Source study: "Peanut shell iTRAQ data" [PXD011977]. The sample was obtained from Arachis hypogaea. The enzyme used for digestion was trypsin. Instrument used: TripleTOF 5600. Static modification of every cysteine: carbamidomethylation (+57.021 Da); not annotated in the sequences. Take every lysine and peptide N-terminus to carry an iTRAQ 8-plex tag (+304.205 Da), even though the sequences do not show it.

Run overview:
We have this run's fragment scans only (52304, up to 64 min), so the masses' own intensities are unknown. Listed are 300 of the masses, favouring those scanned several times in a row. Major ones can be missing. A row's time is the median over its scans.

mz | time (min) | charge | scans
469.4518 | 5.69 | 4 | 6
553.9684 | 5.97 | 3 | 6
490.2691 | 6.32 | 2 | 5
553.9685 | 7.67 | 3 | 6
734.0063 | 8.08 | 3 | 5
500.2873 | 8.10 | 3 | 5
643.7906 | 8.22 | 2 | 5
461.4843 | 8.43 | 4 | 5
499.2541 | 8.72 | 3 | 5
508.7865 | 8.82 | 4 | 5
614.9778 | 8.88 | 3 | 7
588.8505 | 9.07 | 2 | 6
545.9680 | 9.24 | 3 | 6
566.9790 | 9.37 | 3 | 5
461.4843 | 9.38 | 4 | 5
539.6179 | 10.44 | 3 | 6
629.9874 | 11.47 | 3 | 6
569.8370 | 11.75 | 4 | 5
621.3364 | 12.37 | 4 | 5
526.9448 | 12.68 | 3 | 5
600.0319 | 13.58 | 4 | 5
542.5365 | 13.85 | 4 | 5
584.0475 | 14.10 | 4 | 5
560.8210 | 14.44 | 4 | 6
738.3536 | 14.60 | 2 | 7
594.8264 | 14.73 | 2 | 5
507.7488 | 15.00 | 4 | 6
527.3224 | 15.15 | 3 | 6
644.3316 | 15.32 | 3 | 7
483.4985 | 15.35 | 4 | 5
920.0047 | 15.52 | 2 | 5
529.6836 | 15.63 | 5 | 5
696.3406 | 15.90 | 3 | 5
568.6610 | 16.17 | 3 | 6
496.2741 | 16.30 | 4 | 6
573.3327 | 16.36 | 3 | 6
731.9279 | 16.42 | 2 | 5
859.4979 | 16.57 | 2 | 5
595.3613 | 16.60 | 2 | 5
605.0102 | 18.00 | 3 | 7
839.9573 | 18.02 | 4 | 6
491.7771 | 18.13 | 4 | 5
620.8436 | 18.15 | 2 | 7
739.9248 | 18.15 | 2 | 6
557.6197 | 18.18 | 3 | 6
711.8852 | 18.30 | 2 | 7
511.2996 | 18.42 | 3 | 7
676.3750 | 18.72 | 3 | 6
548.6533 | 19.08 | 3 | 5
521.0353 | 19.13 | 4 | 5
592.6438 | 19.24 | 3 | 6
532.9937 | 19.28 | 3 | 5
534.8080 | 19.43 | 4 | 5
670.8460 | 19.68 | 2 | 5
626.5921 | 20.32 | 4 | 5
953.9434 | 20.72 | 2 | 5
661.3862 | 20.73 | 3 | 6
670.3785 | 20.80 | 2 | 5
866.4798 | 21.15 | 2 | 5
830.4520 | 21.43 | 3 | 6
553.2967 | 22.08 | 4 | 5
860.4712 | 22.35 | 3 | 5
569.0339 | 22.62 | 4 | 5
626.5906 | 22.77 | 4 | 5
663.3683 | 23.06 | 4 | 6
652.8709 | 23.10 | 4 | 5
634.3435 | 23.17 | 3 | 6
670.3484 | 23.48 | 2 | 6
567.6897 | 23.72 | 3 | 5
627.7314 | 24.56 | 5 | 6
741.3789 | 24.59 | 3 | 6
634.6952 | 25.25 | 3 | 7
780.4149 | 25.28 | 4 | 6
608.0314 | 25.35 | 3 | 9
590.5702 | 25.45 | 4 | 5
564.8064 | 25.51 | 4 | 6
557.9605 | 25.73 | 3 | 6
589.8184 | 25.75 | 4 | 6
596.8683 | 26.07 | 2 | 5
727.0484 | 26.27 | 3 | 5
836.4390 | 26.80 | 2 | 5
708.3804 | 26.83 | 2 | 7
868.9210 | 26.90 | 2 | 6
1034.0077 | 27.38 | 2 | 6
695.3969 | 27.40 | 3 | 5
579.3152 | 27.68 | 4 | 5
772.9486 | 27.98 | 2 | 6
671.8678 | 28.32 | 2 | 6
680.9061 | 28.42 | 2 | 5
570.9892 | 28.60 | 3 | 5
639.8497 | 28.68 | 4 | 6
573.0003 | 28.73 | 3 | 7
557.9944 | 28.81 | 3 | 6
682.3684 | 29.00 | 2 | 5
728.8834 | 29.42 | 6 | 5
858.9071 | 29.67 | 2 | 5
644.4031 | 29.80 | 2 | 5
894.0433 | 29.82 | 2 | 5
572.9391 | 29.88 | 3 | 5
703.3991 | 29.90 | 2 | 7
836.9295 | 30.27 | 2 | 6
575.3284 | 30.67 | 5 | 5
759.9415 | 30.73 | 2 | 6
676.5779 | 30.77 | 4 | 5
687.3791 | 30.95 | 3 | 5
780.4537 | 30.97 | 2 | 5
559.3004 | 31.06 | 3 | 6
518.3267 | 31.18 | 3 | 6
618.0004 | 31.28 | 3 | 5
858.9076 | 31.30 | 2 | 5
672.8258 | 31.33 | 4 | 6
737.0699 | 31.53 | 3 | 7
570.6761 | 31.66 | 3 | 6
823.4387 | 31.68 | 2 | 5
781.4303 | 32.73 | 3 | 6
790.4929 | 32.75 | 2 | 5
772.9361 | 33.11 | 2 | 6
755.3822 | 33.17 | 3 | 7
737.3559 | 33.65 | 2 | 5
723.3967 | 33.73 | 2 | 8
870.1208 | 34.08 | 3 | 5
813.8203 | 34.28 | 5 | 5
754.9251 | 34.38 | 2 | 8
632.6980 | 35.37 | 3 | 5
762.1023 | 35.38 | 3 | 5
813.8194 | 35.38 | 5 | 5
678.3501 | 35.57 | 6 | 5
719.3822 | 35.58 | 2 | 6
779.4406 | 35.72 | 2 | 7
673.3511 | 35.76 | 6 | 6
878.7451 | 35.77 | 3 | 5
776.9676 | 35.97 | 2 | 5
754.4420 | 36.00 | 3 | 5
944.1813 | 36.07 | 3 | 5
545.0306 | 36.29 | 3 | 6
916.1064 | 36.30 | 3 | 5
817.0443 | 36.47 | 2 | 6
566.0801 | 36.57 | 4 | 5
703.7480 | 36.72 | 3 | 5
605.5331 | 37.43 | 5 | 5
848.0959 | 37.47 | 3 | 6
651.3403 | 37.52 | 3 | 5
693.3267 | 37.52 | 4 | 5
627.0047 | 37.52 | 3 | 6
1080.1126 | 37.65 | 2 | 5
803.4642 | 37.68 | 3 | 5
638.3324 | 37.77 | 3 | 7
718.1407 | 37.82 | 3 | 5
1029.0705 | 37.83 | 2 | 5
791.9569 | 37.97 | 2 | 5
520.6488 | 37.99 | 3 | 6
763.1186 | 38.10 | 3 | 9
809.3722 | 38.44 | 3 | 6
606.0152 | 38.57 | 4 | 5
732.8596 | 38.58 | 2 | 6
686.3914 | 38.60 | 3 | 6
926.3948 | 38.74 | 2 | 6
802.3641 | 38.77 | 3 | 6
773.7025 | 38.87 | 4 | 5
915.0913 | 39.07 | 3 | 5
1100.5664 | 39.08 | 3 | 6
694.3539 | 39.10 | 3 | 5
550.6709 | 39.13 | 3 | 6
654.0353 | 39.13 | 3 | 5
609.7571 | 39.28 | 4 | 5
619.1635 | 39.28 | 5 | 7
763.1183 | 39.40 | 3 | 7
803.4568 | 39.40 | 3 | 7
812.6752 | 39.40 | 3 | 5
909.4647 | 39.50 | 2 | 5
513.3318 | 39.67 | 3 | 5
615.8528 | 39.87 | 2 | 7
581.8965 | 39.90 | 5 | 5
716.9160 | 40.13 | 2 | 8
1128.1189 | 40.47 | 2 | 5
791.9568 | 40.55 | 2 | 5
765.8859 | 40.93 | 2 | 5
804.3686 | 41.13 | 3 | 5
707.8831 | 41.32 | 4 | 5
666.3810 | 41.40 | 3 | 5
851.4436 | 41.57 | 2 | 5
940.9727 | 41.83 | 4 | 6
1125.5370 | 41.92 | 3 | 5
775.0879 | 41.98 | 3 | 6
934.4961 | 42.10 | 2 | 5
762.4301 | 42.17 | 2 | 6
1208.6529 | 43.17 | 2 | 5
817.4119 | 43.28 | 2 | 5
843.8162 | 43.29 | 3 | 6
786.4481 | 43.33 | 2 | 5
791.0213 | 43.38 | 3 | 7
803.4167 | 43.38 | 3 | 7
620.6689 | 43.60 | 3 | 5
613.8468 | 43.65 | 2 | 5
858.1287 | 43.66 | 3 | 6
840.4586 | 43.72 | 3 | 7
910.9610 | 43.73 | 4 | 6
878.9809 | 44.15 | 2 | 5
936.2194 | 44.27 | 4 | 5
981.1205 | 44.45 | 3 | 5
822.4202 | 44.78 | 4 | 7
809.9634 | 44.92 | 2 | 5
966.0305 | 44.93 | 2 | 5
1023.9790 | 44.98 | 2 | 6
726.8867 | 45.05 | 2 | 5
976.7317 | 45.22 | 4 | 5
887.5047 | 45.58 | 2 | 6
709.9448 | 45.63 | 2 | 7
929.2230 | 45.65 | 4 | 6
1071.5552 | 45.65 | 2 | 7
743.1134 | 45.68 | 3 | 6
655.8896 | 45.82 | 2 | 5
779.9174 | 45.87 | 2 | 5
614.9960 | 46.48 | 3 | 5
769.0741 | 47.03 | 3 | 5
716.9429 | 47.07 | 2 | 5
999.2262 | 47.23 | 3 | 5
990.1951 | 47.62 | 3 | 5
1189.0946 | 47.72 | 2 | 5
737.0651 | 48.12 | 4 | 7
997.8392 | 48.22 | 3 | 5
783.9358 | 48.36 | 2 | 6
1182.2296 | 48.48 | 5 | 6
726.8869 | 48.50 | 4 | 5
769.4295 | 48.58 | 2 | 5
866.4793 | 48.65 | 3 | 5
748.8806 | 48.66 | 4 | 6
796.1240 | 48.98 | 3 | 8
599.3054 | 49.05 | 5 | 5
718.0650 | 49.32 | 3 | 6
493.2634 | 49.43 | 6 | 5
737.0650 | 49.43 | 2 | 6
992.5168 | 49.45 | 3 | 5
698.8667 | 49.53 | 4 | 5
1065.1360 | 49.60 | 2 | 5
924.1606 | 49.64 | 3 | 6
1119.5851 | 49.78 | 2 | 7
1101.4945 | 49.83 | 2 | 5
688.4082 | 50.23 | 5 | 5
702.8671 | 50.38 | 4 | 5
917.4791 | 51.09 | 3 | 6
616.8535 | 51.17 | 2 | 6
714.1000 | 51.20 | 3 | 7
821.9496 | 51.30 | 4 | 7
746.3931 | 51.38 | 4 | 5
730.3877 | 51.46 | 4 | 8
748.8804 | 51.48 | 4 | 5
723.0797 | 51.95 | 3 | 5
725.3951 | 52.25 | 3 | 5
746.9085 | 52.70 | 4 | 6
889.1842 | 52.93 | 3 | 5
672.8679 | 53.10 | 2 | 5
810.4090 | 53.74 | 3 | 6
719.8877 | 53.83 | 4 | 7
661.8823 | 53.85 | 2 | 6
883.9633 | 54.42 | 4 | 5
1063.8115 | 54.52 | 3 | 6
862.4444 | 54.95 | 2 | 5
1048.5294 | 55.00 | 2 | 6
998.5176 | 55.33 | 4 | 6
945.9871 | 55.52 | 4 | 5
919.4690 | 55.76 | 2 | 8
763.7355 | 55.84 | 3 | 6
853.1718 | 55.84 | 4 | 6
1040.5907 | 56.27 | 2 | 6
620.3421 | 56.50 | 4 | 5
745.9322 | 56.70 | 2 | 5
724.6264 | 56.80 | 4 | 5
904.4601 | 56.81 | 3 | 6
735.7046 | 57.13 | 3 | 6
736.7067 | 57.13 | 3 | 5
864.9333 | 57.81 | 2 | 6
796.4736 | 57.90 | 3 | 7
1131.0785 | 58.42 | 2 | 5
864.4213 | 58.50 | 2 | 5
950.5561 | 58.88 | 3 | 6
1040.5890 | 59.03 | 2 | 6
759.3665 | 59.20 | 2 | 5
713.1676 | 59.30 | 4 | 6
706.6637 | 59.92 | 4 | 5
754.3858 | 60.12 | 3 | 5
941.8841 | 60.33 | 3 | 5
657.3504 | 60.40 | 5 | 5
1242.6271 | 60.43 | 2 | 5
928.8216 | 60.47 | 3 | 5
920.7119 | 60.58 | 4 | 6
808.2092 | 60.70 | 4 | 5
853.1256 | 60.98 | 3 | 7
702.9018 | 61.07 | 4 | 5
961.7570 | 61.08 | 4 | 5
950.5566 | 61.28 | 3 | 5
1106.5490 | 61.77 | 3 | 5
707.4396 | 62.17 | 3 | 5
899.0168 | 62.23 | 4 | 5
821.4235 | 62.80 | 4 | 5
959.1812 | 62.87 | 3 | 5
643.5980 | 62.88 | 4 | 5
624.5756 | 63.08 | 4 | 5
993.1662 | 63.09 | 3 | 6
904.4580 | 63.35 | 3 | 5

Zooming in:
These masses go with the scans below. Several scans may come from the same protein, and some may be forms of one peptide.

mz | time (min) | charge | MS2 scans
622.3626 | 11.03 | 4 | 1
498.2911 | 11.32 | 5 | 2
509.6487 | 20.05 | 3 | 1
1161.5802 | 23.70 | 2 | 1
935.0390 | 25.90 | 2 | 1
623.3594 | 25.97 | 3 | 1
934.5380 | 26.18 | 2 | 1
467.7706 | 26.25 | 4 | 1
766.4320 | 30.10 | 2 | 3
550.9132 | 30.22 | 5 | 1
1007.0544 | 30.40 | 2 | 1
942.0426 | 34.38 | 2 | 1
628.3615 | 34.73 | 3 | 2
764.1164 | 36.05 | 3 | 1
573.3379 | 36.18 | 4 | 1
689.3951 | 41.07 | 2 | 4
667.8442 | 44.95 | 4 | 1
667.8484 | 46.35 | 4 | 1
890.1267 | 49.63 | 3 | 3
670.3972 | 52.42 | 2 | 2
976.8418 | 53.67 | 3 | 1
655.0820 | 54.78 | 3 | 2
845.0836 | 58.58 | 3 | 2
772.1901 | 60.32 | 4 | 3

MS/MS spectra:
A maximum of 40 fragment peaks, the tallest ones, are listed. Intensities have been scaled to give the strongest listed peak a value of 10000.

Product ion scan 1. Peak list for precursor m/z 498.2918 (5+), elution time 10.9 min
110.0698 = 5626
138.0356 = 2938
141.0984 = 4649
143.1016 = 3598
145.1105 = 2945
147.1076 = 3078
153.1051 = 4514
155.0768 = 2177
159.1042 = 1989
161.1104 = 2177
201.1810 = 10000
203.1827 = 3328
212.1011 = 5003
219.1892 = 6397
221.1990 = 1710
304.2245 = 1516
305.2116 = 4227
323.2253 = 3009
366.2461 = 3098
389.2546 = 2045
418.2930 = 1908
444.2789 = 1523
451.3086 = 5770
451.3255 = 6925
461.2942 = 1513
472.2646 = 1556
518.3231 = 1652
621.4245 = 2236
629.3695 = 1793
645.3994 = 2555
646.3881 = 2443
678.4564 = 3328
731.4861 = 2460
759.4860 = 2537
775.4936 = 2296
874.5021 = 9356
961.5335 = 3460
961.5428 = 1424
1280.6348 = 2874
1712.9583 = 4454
Proposed peptide: RGQIN(deam)SFGDKPGGLK
Assignment confidence: 98%
Alternatives: none found
Fragment assignments:
874.50,b5
451.33,y1
212.10,internal PGG
1712.96,b10
305.21,intact tag
961.53,b6
678.46,y4
1280.63,b9
759.49,b4
731.49,a4
646.39,b3
775.49,y5
621.42,y3
629.37,b3-NH3
472.26,b6-H2O^2+

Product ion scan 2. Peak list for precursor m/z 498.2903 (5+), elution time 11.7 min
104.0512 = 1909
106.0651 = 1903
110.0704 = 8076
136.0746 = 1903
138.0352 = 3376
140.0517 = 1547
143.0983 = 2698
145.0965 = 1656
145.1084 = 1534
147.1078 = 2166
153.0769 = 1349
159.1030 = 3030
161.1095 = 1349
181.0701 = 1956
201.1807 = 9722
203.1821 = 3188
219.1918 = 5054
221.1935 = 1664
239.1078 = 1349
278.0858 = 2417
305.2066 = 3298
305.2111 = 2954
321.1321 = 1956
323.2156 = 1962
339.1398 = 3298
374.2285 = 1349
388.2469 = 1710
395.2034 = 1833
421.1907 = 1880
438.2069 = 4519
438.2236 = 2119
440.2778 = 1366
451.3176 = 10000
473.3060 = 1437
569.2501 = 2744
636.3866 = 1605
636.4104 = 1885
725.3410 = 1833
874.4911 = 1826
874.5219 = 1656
Proposed peptide: none found

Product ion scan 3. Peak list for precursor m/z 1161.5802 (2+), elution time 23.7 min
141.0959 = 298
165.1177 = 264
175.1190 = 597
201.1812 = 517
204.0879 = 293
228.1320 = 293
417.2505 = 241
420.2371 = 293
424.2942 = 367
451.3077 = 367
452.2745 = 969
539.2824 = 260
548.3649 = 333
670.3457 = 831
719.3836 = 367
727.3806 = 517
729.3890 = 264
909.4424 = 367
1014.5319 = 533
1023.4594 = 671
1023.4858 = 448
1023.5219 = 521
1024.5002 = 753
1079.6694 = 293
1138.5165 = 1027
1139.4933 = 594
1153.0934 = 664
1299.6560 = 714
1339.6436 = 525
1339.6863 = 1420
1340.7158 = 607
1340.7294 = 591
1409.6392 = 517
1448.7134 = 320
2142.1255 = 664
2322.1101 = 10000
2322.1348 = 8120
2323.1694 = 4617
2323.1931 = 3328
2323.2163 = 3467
Proposed peptide: FSSTSVTGLN(deam)NNEYQISR
Assignment confidence: 90%
Alternatives: none found
Fragment assignments:
2322.13,parent
1138.52,y9
452.27,b1
1299.66,b10
175.12,y1
1014.53,b7
727.38,b4
1409.64,y12
1023.49,y8
424.29,a1
909.44,y7

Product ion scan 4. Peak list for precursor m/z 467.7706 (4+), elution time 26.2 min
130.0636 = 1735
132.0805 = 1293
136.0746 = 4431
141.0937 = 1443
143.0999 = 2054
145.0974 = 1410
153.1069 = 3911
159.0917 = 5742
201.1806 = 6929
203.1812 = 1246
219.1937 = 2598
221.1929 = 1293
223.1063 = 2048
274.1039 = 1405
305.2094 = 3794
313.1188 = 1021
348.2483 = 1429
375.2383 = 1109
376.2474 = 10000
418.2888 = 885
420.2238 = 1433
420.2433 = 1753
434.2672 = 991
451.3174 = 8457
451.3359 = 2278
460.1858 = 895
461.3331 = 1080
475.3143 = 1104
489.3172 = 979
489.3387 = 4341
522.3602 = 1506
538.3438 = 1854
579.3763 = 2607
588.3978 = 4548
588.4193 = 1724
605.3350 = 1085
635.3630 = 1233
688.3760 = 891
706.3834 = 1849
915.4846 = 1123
Proposed peptide: AIVWSGEELGAK
Assignment confidence: 99%
Alternatives: none found
Fragment assignments:
376.25,b1
451.32,y1
159.09,imm. W
588.40,b3
489.34,b2
579.38,y3
522.36,y2
348.25,a1
274.10,internal SGE
461.33,a2
460.19,internal WSGE

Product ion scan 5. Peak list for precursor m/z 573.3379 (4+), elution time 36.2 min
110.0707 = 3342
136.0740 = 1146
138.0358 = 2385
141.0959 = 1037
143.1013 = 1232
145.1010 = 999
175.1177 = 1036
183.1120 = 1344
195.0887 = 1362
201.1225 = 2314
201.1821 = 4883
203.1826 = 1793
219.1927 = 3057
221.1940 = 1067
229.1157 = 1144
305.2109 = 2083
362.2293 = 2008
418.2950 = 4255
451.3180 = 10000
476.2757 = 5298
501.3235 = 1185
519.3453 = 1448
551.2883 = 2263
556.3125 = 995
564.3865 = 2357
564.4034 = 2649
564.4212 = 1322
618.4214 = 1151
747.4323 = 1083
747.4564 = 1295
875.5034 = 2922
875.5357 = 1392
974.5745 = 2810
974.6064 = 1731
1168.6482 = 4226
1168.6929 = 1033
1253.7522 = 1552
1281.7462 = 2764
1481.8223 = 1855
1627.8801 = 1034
Proposed peptide: ITVEQVHGLMSQVIK
Assignment confidence: 99%
Alternatives: none found
Fragment assignments:
451.32,y1
418.30,b1
1168.65,b8
110.07,imm. H
875.50,b5
974.57,b6
1281.75,b9
564.40,y2
201.12,internal TV
305.21,intact tag
1481.82,b11-H2O
1253.75,a9
519.35,b2
195.09,internal HG
183.11,internal TV-H2O
747.46,b4
618.42,b3
1627.88,b12

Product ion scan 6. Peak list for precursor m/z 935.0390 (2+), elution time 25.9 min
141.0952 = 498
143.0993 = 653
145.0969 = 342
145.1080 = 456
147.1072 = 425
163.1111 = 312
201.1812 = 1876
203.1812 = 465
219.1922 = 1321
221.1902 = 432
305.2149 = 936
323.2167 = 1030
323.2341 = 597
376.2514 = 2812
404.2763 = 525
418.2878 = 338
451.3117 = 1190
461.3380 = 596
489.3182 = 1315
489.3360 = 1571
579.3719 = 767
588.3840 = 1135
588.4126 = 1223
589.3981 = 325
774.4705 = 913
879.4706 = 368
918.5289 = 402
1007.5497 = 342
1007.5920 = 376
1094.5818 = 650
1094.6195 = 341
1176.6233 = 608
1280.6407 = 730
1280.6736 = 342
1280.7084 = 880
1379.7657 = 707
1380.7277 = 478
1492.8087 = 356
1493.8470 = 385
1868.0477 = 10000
Proposed peptide: AIVWSGEELGAK picked at isotope +1
Assignment confidence: 99%
Alternatives: none found
Fragment assignments:
376.25,b1
489.34,b2
588.41,b3
451.31,y1
774.47,b4
579.37,y3
1379.77,y10
1094.58,y8
1176.62,b8
461.34,a2
918.53,b6
1492.81,y11
1007.55,y7
1280.67,y9

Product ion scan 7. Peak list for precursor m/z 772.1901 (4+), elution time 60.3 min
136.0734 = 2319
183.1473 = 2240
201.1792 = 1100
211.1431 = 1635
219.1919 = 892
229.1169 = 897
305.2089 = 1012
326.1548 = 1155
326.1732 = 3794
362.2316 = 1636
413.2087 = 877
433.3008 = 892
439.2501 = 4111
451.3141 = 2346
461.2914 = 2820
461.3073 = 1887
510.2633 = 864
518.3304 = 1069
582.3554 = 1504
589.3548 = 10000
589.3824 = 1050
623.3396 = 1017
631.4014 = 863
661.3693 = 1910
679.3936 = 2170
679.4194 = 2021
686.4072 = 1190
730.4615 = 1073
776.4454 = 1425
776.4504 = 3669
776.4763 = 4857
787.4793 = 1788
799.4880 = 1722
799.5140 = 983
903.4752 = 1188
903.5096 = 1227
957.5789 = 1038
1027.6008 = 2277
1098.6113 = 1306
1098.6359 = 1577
Proposed peptide: GVQPLLDAVVDYLPSPIDLPPMK
Assignment confidence: 99%
Alternatives: none found
Fragment assignments:
589.35,b3
439.25,internal PLLD
776.45,y4
461.29,b2
451.31,y1
136.07,imm. Y
1027.60,b7
183.15,internal PL-CO
799.49,b5
362.23,b1
211.14,internal PL
1098.64,b8
582.36,y2
686.41,b4
623.34,internal PSPIDL
305.21,intact tag
229.12,internal LD
433.30,a2

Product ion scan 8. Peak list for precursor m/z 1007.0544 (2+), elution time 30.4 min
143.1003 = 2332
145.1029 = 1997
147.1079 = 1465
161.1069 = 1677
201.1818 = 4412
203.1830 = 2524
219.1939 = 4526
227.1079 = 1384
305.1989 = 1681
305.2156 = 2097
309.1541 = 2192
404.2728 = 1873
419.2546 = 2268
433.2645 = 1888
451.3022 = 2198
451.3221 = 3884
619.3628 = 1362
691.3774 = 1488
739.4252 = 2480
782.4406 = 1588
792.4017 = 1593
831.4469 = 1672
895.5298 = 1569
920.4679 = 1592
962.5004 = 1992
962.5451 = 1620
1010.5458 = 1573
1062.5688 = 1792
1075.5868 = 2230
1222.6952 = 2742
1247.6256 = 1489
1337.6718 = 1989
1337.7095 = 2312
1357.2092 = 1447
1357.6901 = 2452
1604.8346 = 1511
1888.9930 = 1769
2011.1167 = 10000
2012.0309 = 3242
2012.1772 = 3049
Proposed peptide: GSLGYLDPEYYK
Assignment confidence: 90%
Alternatives: none found
Fragment assignments:
451.32,y1
305.22,intact tag
782.44,b5
1010.55,b7
895.53,b6
619.36,b4

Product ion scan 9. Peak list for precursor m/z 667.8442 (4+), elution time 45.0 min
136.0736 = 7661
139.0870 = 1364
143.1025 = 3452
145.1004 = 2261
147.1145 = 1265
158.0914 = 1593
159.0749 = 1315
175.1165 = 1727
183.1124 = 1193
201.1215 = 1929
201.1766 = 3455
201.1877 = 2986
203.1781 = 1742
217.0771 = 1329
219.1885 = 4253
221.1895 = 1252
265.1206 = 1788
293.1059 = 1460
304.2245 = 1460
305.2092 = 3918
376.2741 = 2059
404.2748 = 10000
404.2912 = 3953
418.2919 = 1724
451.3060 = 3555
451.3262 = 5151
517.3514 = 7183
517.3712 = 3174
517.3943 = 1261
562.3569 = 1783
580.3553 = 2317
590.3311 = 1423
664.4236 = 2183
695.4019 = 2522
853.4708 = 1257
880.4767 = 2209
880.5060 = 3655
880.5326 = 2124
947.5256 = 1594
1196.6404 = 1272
Proposed peptide: VLFTDMNAYEVDLGTDEK
Assignment confidence: 90%
Alternatives: none found
Fragment assignments:
404.27,b1
136.07,imm. Y
451.33,y1
880.51,b5
517.37,b2
580.36,y2
664.42,b3
562.36,y2-H2O
1196.64,b8
853.47,y5

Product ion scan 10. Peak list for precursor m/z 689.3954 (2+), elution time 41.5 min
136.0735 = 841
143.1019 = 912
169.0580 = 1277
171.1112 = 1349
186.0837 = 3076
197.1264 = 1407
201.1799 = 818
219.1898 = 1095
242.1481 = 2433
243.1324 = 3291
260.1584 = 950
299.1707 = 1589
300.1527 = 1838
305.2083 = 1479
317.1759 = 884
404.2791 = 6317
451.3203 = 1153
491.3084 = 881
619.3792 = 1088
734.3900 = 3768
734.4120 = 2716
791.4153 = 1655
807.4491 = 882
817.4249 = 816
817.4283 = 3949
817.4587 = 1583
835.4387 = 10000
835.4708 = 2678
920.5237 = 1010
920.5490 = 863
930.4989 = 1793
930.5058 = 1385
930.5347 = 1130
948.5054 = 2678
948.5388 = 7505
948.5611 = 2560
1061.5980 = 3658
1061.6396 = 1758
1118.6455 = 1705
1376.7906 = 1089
Proposed peptide: VSGADTILGQI
Assignment confidence: 99%
Alternatives: none found
Fragment assignments:
835.44,b6
948.54,b7
404.28,b1
817.43,b6-H2O
734.39,b5
1061.60,b8
243.13,y2-NH3
186.08,internal GQ
242.15,y2-H2O
300.15,y3-NH3
1118.65,b9
299.17,y3-H2O
305.21,intact tag
930.51,b7-H2O
171.11,internal LG
619.38,b4
920.52,a7
260.16,y2
317.18,y3
807.45,a6
491.31,b2

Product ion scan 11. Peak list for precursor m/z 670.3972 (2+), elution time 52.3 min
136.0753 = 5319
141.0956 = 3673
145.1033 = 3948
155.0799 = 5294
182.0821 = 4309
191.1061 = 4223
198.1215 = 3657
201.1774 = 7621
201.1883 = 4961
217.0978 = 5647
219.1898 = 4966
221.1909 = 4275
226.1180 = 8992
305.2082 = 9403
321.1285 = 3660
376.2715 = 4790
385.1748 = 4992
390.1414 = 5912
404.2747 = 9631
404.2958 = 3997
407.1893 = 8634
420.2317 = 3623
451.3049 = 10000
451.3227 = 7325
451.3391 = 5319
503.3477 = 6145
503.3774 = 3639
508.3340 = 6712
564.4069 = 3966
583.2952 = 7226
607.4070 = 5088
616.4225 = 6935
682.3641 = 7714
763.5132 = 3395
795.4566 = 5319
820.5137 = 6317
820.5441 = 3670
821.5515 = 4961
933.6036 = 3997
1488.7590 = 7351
Proposed peptide: VVIFGLPGAY
Assignment confidence: 99%
Alternatives: none found
Fragment assignments:
404.27,b1
305.21,intact tag
226.12,internal PGA
407.19,y4
616.42,b3
820.51,b5
503.35,b2
136.08,imm. Y
182.08,y1
933.60,b6
763.51,b4

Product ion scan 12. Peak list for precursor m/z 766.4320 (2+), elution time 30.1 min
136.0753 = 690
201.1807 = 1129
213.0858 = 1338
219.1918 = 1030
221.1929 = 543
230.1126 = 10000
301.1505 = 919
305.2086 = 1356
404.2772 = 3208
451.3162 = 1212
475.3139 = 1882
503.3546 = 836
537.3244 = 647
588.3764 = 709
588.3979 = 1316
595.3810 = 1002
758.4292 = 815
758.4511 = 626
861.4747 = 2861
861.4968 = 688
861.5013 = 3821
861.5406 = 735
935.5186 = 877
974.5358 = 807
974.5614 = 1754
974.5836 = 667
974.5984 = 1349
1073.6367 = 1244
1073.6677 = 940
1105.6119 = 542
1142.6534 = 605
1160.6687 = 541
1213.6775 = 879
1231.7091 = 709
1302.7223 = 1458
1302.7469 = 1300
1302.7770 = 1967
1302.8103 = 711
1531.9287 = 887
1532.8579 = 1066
Proposed peptide: VALGTDIVSAAPN
Assignment confidence: 99%
Alternatives: none found
Fragment assignments:
230.11,y2
404.28,b1
475.31,b2
305.21,intact tag
213.09,y2-NH3
588.40,b3
1302.75,b11
1073.64,b8
301.15,y3
1213.68,b10-H2O
1231.71,b10
861.50,b6
974.58,b7
1142.65,b9-H2O
1160.67,b9

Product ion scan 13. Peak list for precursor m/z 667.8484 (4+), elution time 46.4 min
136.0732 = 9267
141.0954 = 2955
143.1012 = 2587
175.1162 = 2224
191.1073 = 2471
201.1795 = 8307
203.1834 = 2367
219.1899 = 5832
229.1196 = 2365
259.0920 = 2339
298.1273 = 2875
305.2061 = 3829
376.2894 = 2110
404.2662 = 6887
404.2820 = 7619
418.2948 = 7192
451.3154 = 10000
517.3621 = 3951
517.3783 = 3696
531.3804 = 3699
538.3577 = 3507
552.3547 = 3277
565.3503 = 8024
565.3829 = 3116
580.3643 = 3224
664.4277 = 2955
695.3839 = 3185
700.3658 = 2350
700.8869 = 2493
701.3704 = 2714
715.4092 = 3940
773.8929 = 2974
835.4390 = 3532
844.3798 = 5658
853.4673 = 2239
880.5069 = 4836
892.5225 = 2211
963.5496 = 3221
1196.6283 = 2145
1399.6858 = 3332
The same precursor as scan 9. Recurring here: that scan's b1, b2, b3, b5, b8, y1, y2 and y5.
Proposed peptide: VLFTDMNAYEVDLGTDEK
Assignment confidence: 99%
Alternatives: none found
Fragment assignments:
451.32,y1
136.07,imm. Y
404.28,b1
880.51,b5
517.36,b2
835.44,y5-H2O
580.36,y2
695.38,y3
664.43,b3
853.47,y5
1196.63,b8
376.29,a1

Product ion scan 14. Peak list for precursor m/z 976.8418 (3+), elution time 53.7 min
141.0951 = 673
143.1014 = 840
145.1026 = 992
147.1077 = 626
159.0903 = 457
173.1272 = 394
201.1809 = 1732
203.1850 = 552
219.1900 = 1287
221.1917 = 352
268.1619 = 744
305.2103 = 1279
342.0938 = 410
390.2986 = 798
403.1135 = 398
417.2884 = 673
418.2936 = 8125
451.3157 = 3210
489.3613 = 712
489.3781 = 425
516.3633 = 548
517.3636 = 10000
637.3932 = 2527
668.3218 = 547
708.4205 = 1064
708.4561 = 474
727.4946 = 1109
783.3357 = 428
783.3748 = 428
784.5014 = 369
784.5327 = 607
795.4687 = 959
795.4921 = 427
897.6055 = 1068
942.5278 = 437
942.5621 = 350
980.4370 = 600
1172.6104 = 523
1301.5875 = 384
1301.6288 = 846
Proposed peptide: LVPLGLGDDDQSIEDDFSAWK
Assignment confidence: 99%
Alternatives: none found
Fragment assignments:
517.36,b2
418.29,b1
451.32,y1
637.39,y2
305.21,intact tag
727.49,b4
897.61,b6
708.42,y3
795.47,y4
1301.63,y8
390.30,a1
268.16,internal PLG
784.53,b5
159.09,imm. W
942.53,y5
489.38,a2

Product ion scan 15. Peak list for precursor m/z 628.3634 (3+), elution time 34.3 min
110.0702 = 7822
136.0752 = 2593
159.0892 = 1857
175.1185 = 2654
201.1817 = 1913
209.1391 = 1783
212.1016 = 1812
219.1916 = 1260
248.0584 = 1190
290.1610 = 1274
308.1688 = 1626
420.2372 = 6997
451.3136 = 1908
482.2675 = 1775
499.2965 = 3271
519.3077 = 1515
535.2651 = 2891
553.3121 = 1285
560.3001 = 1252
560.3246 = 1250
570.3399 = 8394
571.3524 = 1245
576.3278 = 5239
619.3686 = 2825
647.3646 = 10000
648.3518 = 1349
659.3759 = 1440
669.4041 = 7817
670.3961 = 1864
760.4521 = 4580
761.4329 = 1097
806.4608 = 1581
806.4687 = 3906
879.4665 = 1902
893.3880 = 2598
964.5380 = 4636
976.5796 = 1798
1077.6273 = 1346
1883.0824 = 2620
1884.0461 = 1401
Proposed peptide: DVGAIFGLHVAPNIR
Assignment confidence: 99%
Alternatives: none found
Fragment assignments:
647.36,b4
570.34,y5
110.07,imm. H
669.40,y6
420.24,b1
576.33,b3
964.54,b7
760.45,b5
499.30,y4
619.37,a4
175.12,y1
1883.08,parent
212.10,internal PN
482.27,y4-NH3
308.17,internal GLH
806.46,y7
519.31,b2
1077.63,b8
553.31,y5-NH3

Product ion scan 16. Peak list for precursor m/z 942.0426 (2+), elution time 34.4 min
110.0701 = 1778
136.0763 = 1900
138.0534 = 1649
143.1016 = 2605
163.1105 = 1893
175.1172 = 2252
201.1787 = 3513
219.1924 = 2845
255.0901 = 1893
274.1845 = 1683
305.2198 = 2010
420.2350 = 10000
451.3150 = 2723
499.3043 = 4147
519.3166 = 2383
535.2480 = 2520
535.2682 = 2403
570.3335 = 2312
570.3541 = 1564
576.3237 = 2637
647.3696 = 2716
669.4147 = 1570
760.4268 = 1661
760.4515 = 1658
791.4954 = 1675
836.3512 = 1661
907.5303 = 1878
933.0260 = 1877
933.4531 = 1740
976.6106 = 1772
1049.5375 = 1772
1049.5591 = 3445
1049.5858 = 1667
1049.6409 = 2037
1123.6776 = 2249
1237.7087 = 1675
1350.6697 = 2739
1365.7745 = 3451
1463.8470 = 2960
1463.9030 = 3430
Same neutral mass as scan 15, at another charge and at about the same time. Recurring here: that scan's b2, b3, b4, b5, y1, y4, y5 and y6.
Proposed peptide: DVGAIFGLHVAPNIR
Assignment confidence: 99%
Alternatives: none found
Fragment assignments:
420.24,b1
499.30,y4
1463.85,y14
647.37,b4
576.32,b3
519.32,b2
570.33,y5
175.12,y1
907.53,b6
933.03,parent-H2O^2+
110.07,imm. H
760.45,b5
669.41,y6

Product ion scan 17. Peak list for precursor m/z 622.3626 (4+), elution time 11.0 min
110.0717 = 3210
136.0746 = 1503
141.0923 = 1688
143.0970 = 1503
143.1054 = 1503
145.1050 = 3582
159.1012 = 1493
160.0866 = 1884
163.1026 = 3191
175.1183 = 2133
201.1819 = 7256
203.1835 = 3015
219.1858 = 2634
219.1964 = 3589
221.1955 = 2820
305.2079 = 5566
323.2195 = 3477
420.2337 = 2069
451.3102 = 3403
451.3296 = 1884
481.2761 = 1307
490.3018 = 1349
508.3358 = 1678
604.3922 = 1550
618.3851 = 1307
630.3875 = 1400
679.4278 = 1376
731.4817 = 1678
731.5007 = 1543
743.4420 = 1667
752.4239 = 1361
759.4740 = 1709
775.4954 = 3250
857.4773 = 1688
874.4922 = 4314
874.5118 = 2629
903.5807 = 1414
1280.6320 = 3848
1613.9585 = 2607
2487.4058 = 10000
Proposed peptide: RGQINSFGDKPGGLK
Assignment confidence: 90%
Alternatives: none found
Fragment assignments:
451.31,y1
775.50,y5
1613.96,y10
759.47,b4
731.48,a4
604.39,y6^2+
618.39,a3

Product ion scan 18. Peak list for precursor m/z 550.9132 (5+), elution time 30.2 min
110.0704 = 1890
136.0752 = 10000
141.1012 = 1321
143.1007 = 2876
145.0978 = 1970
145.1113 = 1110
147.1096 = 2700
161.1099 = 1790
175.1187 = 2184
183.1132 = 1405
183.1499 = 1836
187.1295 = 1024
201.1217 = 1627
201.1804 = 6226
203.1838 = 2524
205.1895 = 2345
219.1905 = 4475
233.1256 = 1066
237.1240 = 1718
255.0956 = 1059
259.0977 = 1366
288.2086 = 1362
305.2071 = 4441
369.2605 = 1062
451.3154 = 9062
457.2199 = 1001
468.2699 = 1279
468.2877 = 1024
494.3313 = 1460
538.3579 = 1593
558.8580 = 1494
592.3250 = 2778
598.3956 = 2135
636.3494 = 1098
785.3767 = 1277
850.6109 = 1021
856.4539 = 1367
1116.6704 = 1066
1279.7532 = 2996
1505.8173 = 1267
Proposed peptide: KIHEYPELLYEEFK
Assignment confidence: 99%
Alternatives: none found
Fragment assignments:
136.08,imm. Y
451.32,y1
1279.75,b5
598.40,y2
110.07,imm. H
558.86,b4^2+
494.33,b3^2+
369.26,b1^2+
850.61,b2

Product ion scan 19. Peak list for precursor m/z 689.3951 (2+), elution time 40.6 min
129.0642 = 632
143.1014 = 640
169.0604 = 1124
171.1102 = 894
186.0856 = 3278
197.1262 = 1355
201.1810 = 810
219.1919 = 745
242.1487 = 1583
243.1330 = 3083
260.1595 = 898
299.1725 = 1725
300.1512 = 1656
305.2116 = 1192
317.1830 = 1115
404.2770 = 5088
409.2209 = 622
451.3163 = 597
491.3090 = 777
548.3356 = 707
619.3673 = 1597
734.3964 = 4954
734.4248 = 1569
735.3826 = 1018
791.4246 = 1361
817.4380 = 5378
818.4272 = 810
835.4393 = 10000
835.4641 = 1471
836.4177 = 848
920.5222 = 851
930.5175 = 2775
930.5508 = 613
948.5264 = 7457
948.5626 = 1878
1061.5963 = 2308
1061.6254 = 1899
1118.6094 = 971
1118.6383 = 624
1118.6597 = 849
Same precursor as scan 10. Shared peaks include scan 10's b2, b4, b5, b6, b7, b9, y2 and y3.
Proposed peptide: VSGADTILGQI
Assignment confidence: 99%
Alternatives: none found
Fragment assignments:
835.44,b6
948.53,b7
817.44,b6-H2O
404.28,b1
734.40,b5
186.09,internal GQ
243.13,y2-NH3
930.52,b7-H2O
1061.63,b8
299.17,y3-H2O
300.15,y3-NH3
619.37,b4
242.15,y2-H2O
305.21,intact tag
317.18,y3
260.16,y2
171.11,internal LG
491.31,b2
548.34,b3
129.06,internal GA
1118.64,b9

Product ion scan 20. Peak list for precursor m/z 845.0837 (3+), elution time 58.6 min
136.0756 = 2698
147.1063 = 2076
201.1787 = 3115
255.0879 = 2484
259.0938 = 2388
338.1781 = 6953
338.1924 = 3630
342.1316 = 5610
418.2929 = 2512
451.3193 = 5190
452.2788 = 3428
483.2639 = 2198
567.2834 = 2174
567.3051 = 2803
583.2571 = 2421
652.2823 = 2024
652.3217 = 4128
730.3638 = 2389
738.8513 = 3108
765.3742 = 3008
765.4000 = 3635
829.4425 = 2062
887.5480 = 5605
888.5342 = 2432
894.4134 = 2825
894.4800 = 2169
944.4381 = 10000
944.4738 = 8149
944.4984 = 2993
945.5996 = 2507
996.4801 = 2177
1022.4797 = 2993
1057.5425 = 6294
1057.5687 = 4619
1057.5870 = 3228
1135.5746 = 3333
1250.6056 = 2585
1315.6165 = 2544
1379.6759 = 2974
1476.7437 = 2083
Proposed peptide: FDYVDIPEDLQELAQDYR
Assignment confidence: 99%
Alternatives: none found
Fragment assignments:
944.47,b5
338.18,y2
1057.54,b6
342.13,internal PED
765.40,y6
452.28,b1
1135.57,y9
738.85,y12^2+
1022.48,y8
567.31,b2
136.08,imm. Y
1250.61,y10
730.36,b3
829.44,b4

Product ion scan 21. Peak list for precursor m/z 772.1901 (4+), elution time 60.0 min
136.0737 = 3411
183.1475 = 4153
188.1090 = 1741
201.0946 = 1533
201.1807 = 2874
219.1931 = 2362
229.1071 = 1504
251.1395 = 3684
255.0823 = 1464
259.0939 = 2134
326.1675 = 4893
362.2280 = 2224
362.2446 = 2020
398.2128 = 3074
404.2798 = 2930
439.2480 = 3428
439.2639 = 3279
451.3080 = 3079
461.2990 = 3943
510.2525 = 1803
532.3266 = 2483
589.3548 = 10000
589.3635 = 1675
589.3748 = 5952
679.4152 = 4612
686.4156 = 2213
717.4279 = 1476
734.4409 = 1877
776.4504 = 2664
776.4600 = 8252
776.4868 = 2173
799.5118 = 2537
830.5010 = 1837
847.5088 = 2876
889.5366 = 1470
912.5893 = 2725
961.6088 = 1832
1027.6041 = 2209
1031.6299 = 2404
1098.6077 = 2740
The same precursor as scan 7 and at about the same time. Recurring here: that scan's b1, b2, b3, b4, b7 and y4.
Proposed peptide: GVQPLLDAVVDYLPSPIDLPPMK
Assignment confidence: 90%
Alternatives: none found
Fragment assignments:
776.46,y4
679.42,y3
461.30,b2
136.07,imm. Y
912.59,b6
799.51,b5
362.23,b1
686.42,b4
1027.60,b7
510.25,internal PSPID
589.36,b3
889.54,y5

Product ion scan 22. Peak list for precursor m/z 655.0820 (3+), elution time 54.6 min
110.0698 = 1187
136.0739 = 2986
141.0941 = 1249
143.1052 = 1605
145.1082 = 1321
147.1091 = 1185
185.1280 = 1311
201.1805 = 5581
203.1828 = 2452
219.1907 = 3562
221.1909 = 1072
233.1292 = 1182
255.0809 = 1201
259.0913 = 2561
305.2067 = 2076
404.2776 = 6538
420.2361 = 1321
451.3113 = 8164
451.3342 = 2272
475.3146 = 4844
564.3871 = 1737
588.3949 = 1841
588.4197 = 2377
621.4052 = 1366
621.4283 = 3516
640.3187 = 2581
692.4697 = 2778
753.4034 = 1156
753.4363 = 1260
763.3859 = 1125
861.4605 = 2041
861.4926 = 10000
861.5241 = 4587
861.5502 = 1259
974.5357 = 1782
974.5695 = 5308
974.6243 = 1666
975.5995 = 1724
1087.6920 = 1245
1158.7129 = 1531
Proposed peptide: VALTGDIIALAGLK
Assignment confidence: 99%
Alternatives: none found
Fragment assignments:
861.49,b6
451.31,y1
404.28,b1
974.57,b7
475.31,b2
621.43,y3
692.47,y4
588.39,b3
564.39,y2
1158.71,b9
185.13,internal AL

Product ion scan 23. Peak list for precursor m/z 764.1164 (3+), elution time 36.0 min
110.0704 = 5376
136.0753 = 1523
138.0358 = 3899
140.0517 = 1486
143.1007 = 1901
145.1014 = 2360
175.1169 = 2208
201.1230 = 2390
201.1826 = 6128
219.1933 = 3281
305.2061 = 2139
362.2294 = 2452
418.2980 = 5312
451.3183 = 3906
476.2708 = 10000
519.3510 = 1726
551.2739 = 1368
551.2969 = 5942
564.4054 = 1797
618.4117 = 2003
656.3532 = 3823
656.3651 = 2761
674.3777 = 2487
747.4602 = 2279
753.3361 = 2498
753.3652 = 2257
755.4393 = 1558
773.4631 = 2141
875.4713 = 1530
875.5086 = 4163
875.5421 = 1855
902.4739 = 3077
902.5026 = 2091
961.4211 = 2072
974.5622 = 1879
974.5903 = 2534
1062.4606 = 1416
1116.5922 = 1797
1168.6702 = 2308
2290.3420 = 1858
The same neutral mass as scan 5, in a different charge state and at about the same time. Recurring here: scan 5's b2, b3, b4, b5, b6, b8, y1 and y2.
Proposed peptide: ITVEQVHGLMSQVIK
Assignment confidence: 99%
Alternatives: none found
Fragment assignments:
110.07,imm. H
418.30,b1
875.51,b5
451.32,y1
974.59,b6
1168.67,b8
747.46,b4
618.41,b3
2290.34,parent
564.41,y2
519.35,b2

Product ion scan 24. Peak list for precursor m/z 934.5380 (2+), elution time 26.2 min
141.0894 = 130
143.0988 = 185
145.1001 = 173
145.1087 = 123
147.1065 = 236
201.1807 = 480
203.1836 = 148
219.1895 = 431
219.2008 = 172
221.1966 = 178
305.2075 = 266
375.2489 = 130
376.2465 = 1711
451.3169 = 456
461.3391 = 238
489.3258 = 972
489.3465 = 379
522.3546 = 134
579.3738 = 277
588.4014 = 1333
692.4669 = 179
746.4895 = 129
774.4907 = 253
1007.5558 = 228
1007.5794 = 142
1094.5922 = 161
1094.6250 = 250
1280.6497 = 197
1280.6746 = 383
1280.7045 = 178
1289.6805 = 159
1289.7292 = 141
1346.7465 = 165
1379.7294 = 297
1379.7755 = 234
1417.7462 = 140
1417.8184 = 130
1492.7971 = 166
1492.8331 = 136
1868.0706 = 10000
Same neutral mass as scan 4, in a different charge state and at about the same time. Shared peaks include scan 4's b1, b3, y1, y2 and y3.
Proposed peptide: AIVWSGEELGAK
Assignment confidence: 99%
Alternatives: none found
Fragment assignments:
1868.07,parent
376.25,b1
588.40,b3
489.33,b2
451.32,y1
1280.67,y9
1379.73,y10
579.37,y3
774.49,b4
461.34,a2
1007.56,y7
692.47,y4
1346.75,b10
1094.59,y8
1289.68,b9
1417.75,b11
1492.83,y11
522.35,y2

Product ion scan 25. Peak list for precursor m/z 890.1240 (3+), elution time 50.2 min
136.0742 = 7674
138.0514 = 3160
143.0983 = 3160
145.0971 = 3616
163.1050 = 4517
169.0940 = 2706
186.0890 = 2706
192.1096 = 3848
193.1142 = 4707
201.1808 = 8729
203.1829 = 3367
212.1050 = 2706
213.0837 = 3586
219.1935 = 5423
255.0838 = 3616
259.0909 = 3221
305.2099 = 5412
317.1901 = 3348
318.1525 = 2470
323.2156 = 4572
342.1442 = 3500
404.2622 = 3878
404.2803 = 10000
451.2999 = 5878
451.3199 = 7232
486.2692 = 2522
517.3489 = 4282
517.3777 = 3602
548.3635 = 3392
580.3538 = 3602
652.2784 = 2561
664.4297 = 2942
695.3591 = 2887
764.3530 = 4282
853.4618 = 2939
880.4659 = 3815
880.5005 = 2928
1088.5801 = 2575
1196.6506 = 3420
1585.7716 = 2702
The same neutral mass as scan 9, in a different charge state, but 5 min later. The peaks in common include scan 9's b1, b3, b5, b8, y1, y2 and y5.
Proposed peptide: VLFTDMNAYEVDLGTDEK
Assignment confidence: 90%
Alternatives: none found
Fragment assignments:
404.28,b1
136.07,imm. Y
451.32,y1
305.21,intact tag
580.35,y2
1196.65,b8
664.43,b3
853.46,y5
880.50,b5

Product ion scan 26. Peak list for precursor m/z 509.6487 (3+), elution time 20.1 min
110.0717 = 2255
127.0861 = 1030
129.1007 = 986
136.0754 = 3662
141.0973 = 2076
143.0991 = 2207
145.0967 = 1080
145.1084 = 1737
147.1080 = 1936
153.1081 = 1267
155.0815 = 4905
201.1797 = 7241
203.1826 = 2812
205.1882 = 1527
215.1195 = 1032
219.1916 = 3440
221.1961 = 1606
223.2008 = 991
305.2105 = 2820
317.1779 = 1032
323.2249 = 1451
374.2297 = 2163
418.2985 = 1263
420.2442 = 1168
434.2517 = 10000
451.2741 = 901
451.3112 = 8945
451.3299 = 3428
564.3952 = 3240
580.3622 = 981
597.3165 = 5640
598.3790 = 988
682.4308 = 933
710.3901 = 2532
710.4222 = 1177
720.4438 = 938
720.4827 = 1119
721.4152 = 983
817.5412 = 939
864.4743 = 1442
Proposed peptide: EYIPGVIK
Assignment confidence: 99%
Alternatives: none found
Fragment assignments:
434.25,b1
451.31,y1
597.32,b2
136.08,imm. Y
564.40,y2
305.21,intact tag
710.39,b3
864.47,b5
720.48,y4
817.54,y5

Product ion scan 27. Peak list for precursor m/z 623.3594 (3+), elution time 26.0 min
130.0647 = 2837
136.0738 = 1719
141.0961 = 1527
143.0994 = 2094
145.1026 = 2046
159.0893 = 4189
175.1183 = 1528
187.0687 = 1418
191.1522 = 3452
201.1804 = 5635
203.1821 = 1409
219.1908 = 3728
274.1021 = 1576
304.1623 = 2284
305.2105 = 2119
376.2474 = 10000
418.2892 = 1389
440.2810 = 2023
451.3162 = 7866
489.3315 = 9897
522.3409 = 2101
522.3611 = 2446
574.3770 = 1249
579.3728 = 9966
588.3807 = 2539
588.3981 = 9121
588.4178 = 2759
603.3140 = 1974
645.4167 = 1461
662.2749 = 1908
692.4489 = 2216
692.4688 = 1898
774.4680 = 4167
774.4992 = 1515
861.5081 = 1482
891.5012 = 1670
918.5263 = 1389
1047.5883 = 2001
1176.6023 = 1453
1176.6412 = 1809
Same neutral mass as scan 4, at another charge and at about the same time. Recurring here: that scan's b1, b2, b3, y1, y2 and y3.
Proposed peptide: AIVWSGEELGAK
Assignment confidence: 99%
Alternatives: none found
Fragment assignments:
376.25,b1
579.37,y3
489.33,b2
588.40,b3
451.32,y1
159.09,imm. W
774.47,b4
522.36,y2
692.45,y4
305.21,intact tag
1047.59,b7
274.10,internal SGE
861.51,b5
1176.60,b8
187.07,internal GE
918.53,b6

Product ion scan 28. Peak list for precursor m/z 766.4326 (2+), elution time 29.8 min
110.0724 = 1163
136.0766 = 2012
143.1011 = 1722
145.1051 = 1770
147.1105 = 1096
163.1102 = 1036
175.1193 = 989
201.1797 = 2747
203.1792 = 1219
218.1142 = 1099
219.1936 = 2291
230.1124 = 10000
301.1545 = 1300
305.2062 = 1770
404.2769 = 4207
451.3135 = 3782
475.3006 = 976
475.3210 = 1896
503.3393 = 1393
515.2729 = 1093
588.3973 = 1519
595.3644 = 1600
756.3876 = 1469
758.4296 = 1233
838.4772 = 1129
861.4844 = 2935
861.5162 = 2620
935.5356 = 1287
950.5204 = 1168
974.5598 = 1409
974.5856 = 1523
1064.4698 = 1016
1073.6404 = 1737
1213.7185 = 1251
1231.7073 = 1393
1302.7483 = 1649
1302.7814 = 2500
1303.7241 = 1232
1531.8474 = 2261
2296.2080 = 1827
Same precursor as scan 12 and at about the same time. The peaks in common include that scan's b3, b6, b7, b8, b10, b11, y2 and y3.
Proposed peptide: VALGTDIVSAAPN
Assignment confidence: 99%
Alternatives: none found
Fragment assignments:
230.11,y2
404.28,b1
861.48,b6
1531.85,parent
475.32,b2
1073.64,b8
1302.75,b11
974.59,b7
588.40,b3
1231.71,b10
301.15,y3
1213.72,b10-H2O

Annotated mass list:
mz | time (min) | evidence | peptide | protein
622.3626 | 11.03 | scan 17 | RGQINSFGDKPGGLK | Elongation factor G, chloroplastic (A0A445ASQ8)
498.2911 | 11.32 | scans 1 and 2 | RGQIN(deam)SFGDKPGGLK | Elongation factor G, chloroplastic (A0A445ASQ8)
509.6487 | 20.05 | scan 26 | EYIPGVIK | Elongation factor G, chloroplastic (A0A445ASQ8)
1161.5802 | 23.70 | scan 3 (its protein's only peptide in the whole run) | FSSTSVTGLN(deam)NNEYQISR | Methyltransferase (A0A445A1K6) (rests on one peptide)
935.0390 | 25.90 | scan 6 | AIVWSGEELGAK picked at isotope +1 | Elongation factor G, chloroplastic (A0A445ASQ8)
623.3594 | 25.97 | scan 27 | AIVWSGEELGAK | Elongation factor G, chloroplastic (A0A445ASQ8)
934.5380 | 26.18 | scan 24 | AIVWSGEELGAK | Elongation factor G, chloroplastic (A0A445ASQ8)
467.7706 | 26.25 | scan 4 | AIVWSGEELGAK | Elongation factor G, chloroplastic (A0A445ASQ8)
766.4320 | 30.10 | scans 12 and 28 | VALGTDIVSAAPN | Glutaredoxin-dependent peroxiredoxin (A0A444ZCL3)
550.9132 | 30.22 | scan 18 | KIHEYPELLYEEFK | Peptidase M20 dimerisation domain-containing protein (A0A444XDA0)
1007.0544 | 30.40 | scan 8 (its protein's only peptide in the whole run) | GSLGYLDPEYYK | Protein kinase domain-containing protein (A0A445DB75) (rests on one peptide)
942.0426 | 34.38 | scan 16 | DVGAIFGLHVAPNIR | a variant or close relative of Peptidase M20 dimerisation domain-containing protein (A0A444XDA0)
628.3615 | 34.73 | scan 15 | DVGAIFGLHVAPNIR | a variant or close relative of Peptidase M20 dimerisation domain-containing protein (A0A444XDA0)
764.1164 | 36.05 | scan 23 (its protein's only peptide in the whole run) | ITVEQVHGLMSQVIK | MPN domain-containing protein (A0A445C072) (rests on one peptide)
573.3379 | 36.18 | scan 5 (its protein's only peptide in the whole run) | ITVEQVHGLMSQVIK | MPN domain-containing protein (A0A445C072) (rests on one peptide)
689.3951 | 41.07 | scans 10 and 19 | VSGADTILGQI | Glutaredoxin-dependent peroxiredoxin (A0A444ZCL3)
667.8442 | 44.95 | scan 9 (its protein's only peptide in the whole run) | VLFTDMNAYEVDLGTDEK | 20 kDa chaperonin-like (A0A6B9V6B8) (rests on one peptide)
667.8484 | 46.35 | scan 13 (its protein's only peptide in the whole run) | VLFTDMNAYEVDLGTDEK | 20 kDa chaperonin-like (A0A6B9V6B8) (rests on one peptide)
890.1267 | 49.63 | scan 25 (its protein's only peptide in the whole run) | VLFTDMNAYEVDLGTDEK | 20 kDa chaperonin-like (A0A6B9V6B8) (rests on one peptide)
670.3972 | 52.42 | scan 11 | VVIFGLPGAY | Glutaredoxin-dependent peroxiredoxin (A0A444ZCL3)
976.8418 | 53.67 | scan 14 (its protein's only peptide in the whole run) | LVPLGLGDDDQSIEDDFSAWK | NADPH--cytochrome P450 reductase (A0A445C920) (rests on one peptide)
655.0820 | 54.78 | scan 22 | VALTGDIIALAGLK | Elongation factor G, chloroplastic (A0A445ASQ8)
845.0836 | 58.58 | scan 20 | FDYVDIPEDLQELAQDYR | Elongation factor G, chloroplastic (A0A445ASQ8)
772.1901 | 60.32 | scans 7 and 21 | GVQPLLDAVVDYLPSPIDLPPMK | Elongation factor G, chloroplastic (A0A445ASQ8)

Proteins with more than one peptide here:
- Scans 1, 4, 6, 7, 17, 20, 21, 22, 24, 26 and 27: 6 peptides of Elongation factor G, chloroplastic (Ahy_B01g053859, A0A445ASQ8). These scans cover residues 267-296, 351-373, 453-466, 621-628 and 712-726 of its 781 residues.
- Scans 10, 11, 12, 19 and 28: 3 peptides of Glutaredoxin-dependent peroxiredoxin (Ahy_B04g069410, A0A444ZCL3). These scans cover residues 35-47, 106-115 and 221-231 of its 231 residues.
- Scans 15, 16 and 18: 2 peptides of Peptidase M20 dimerisation domain-containing protein (Ahy_B09g095086, A0A444XDA0) or of its close relatives.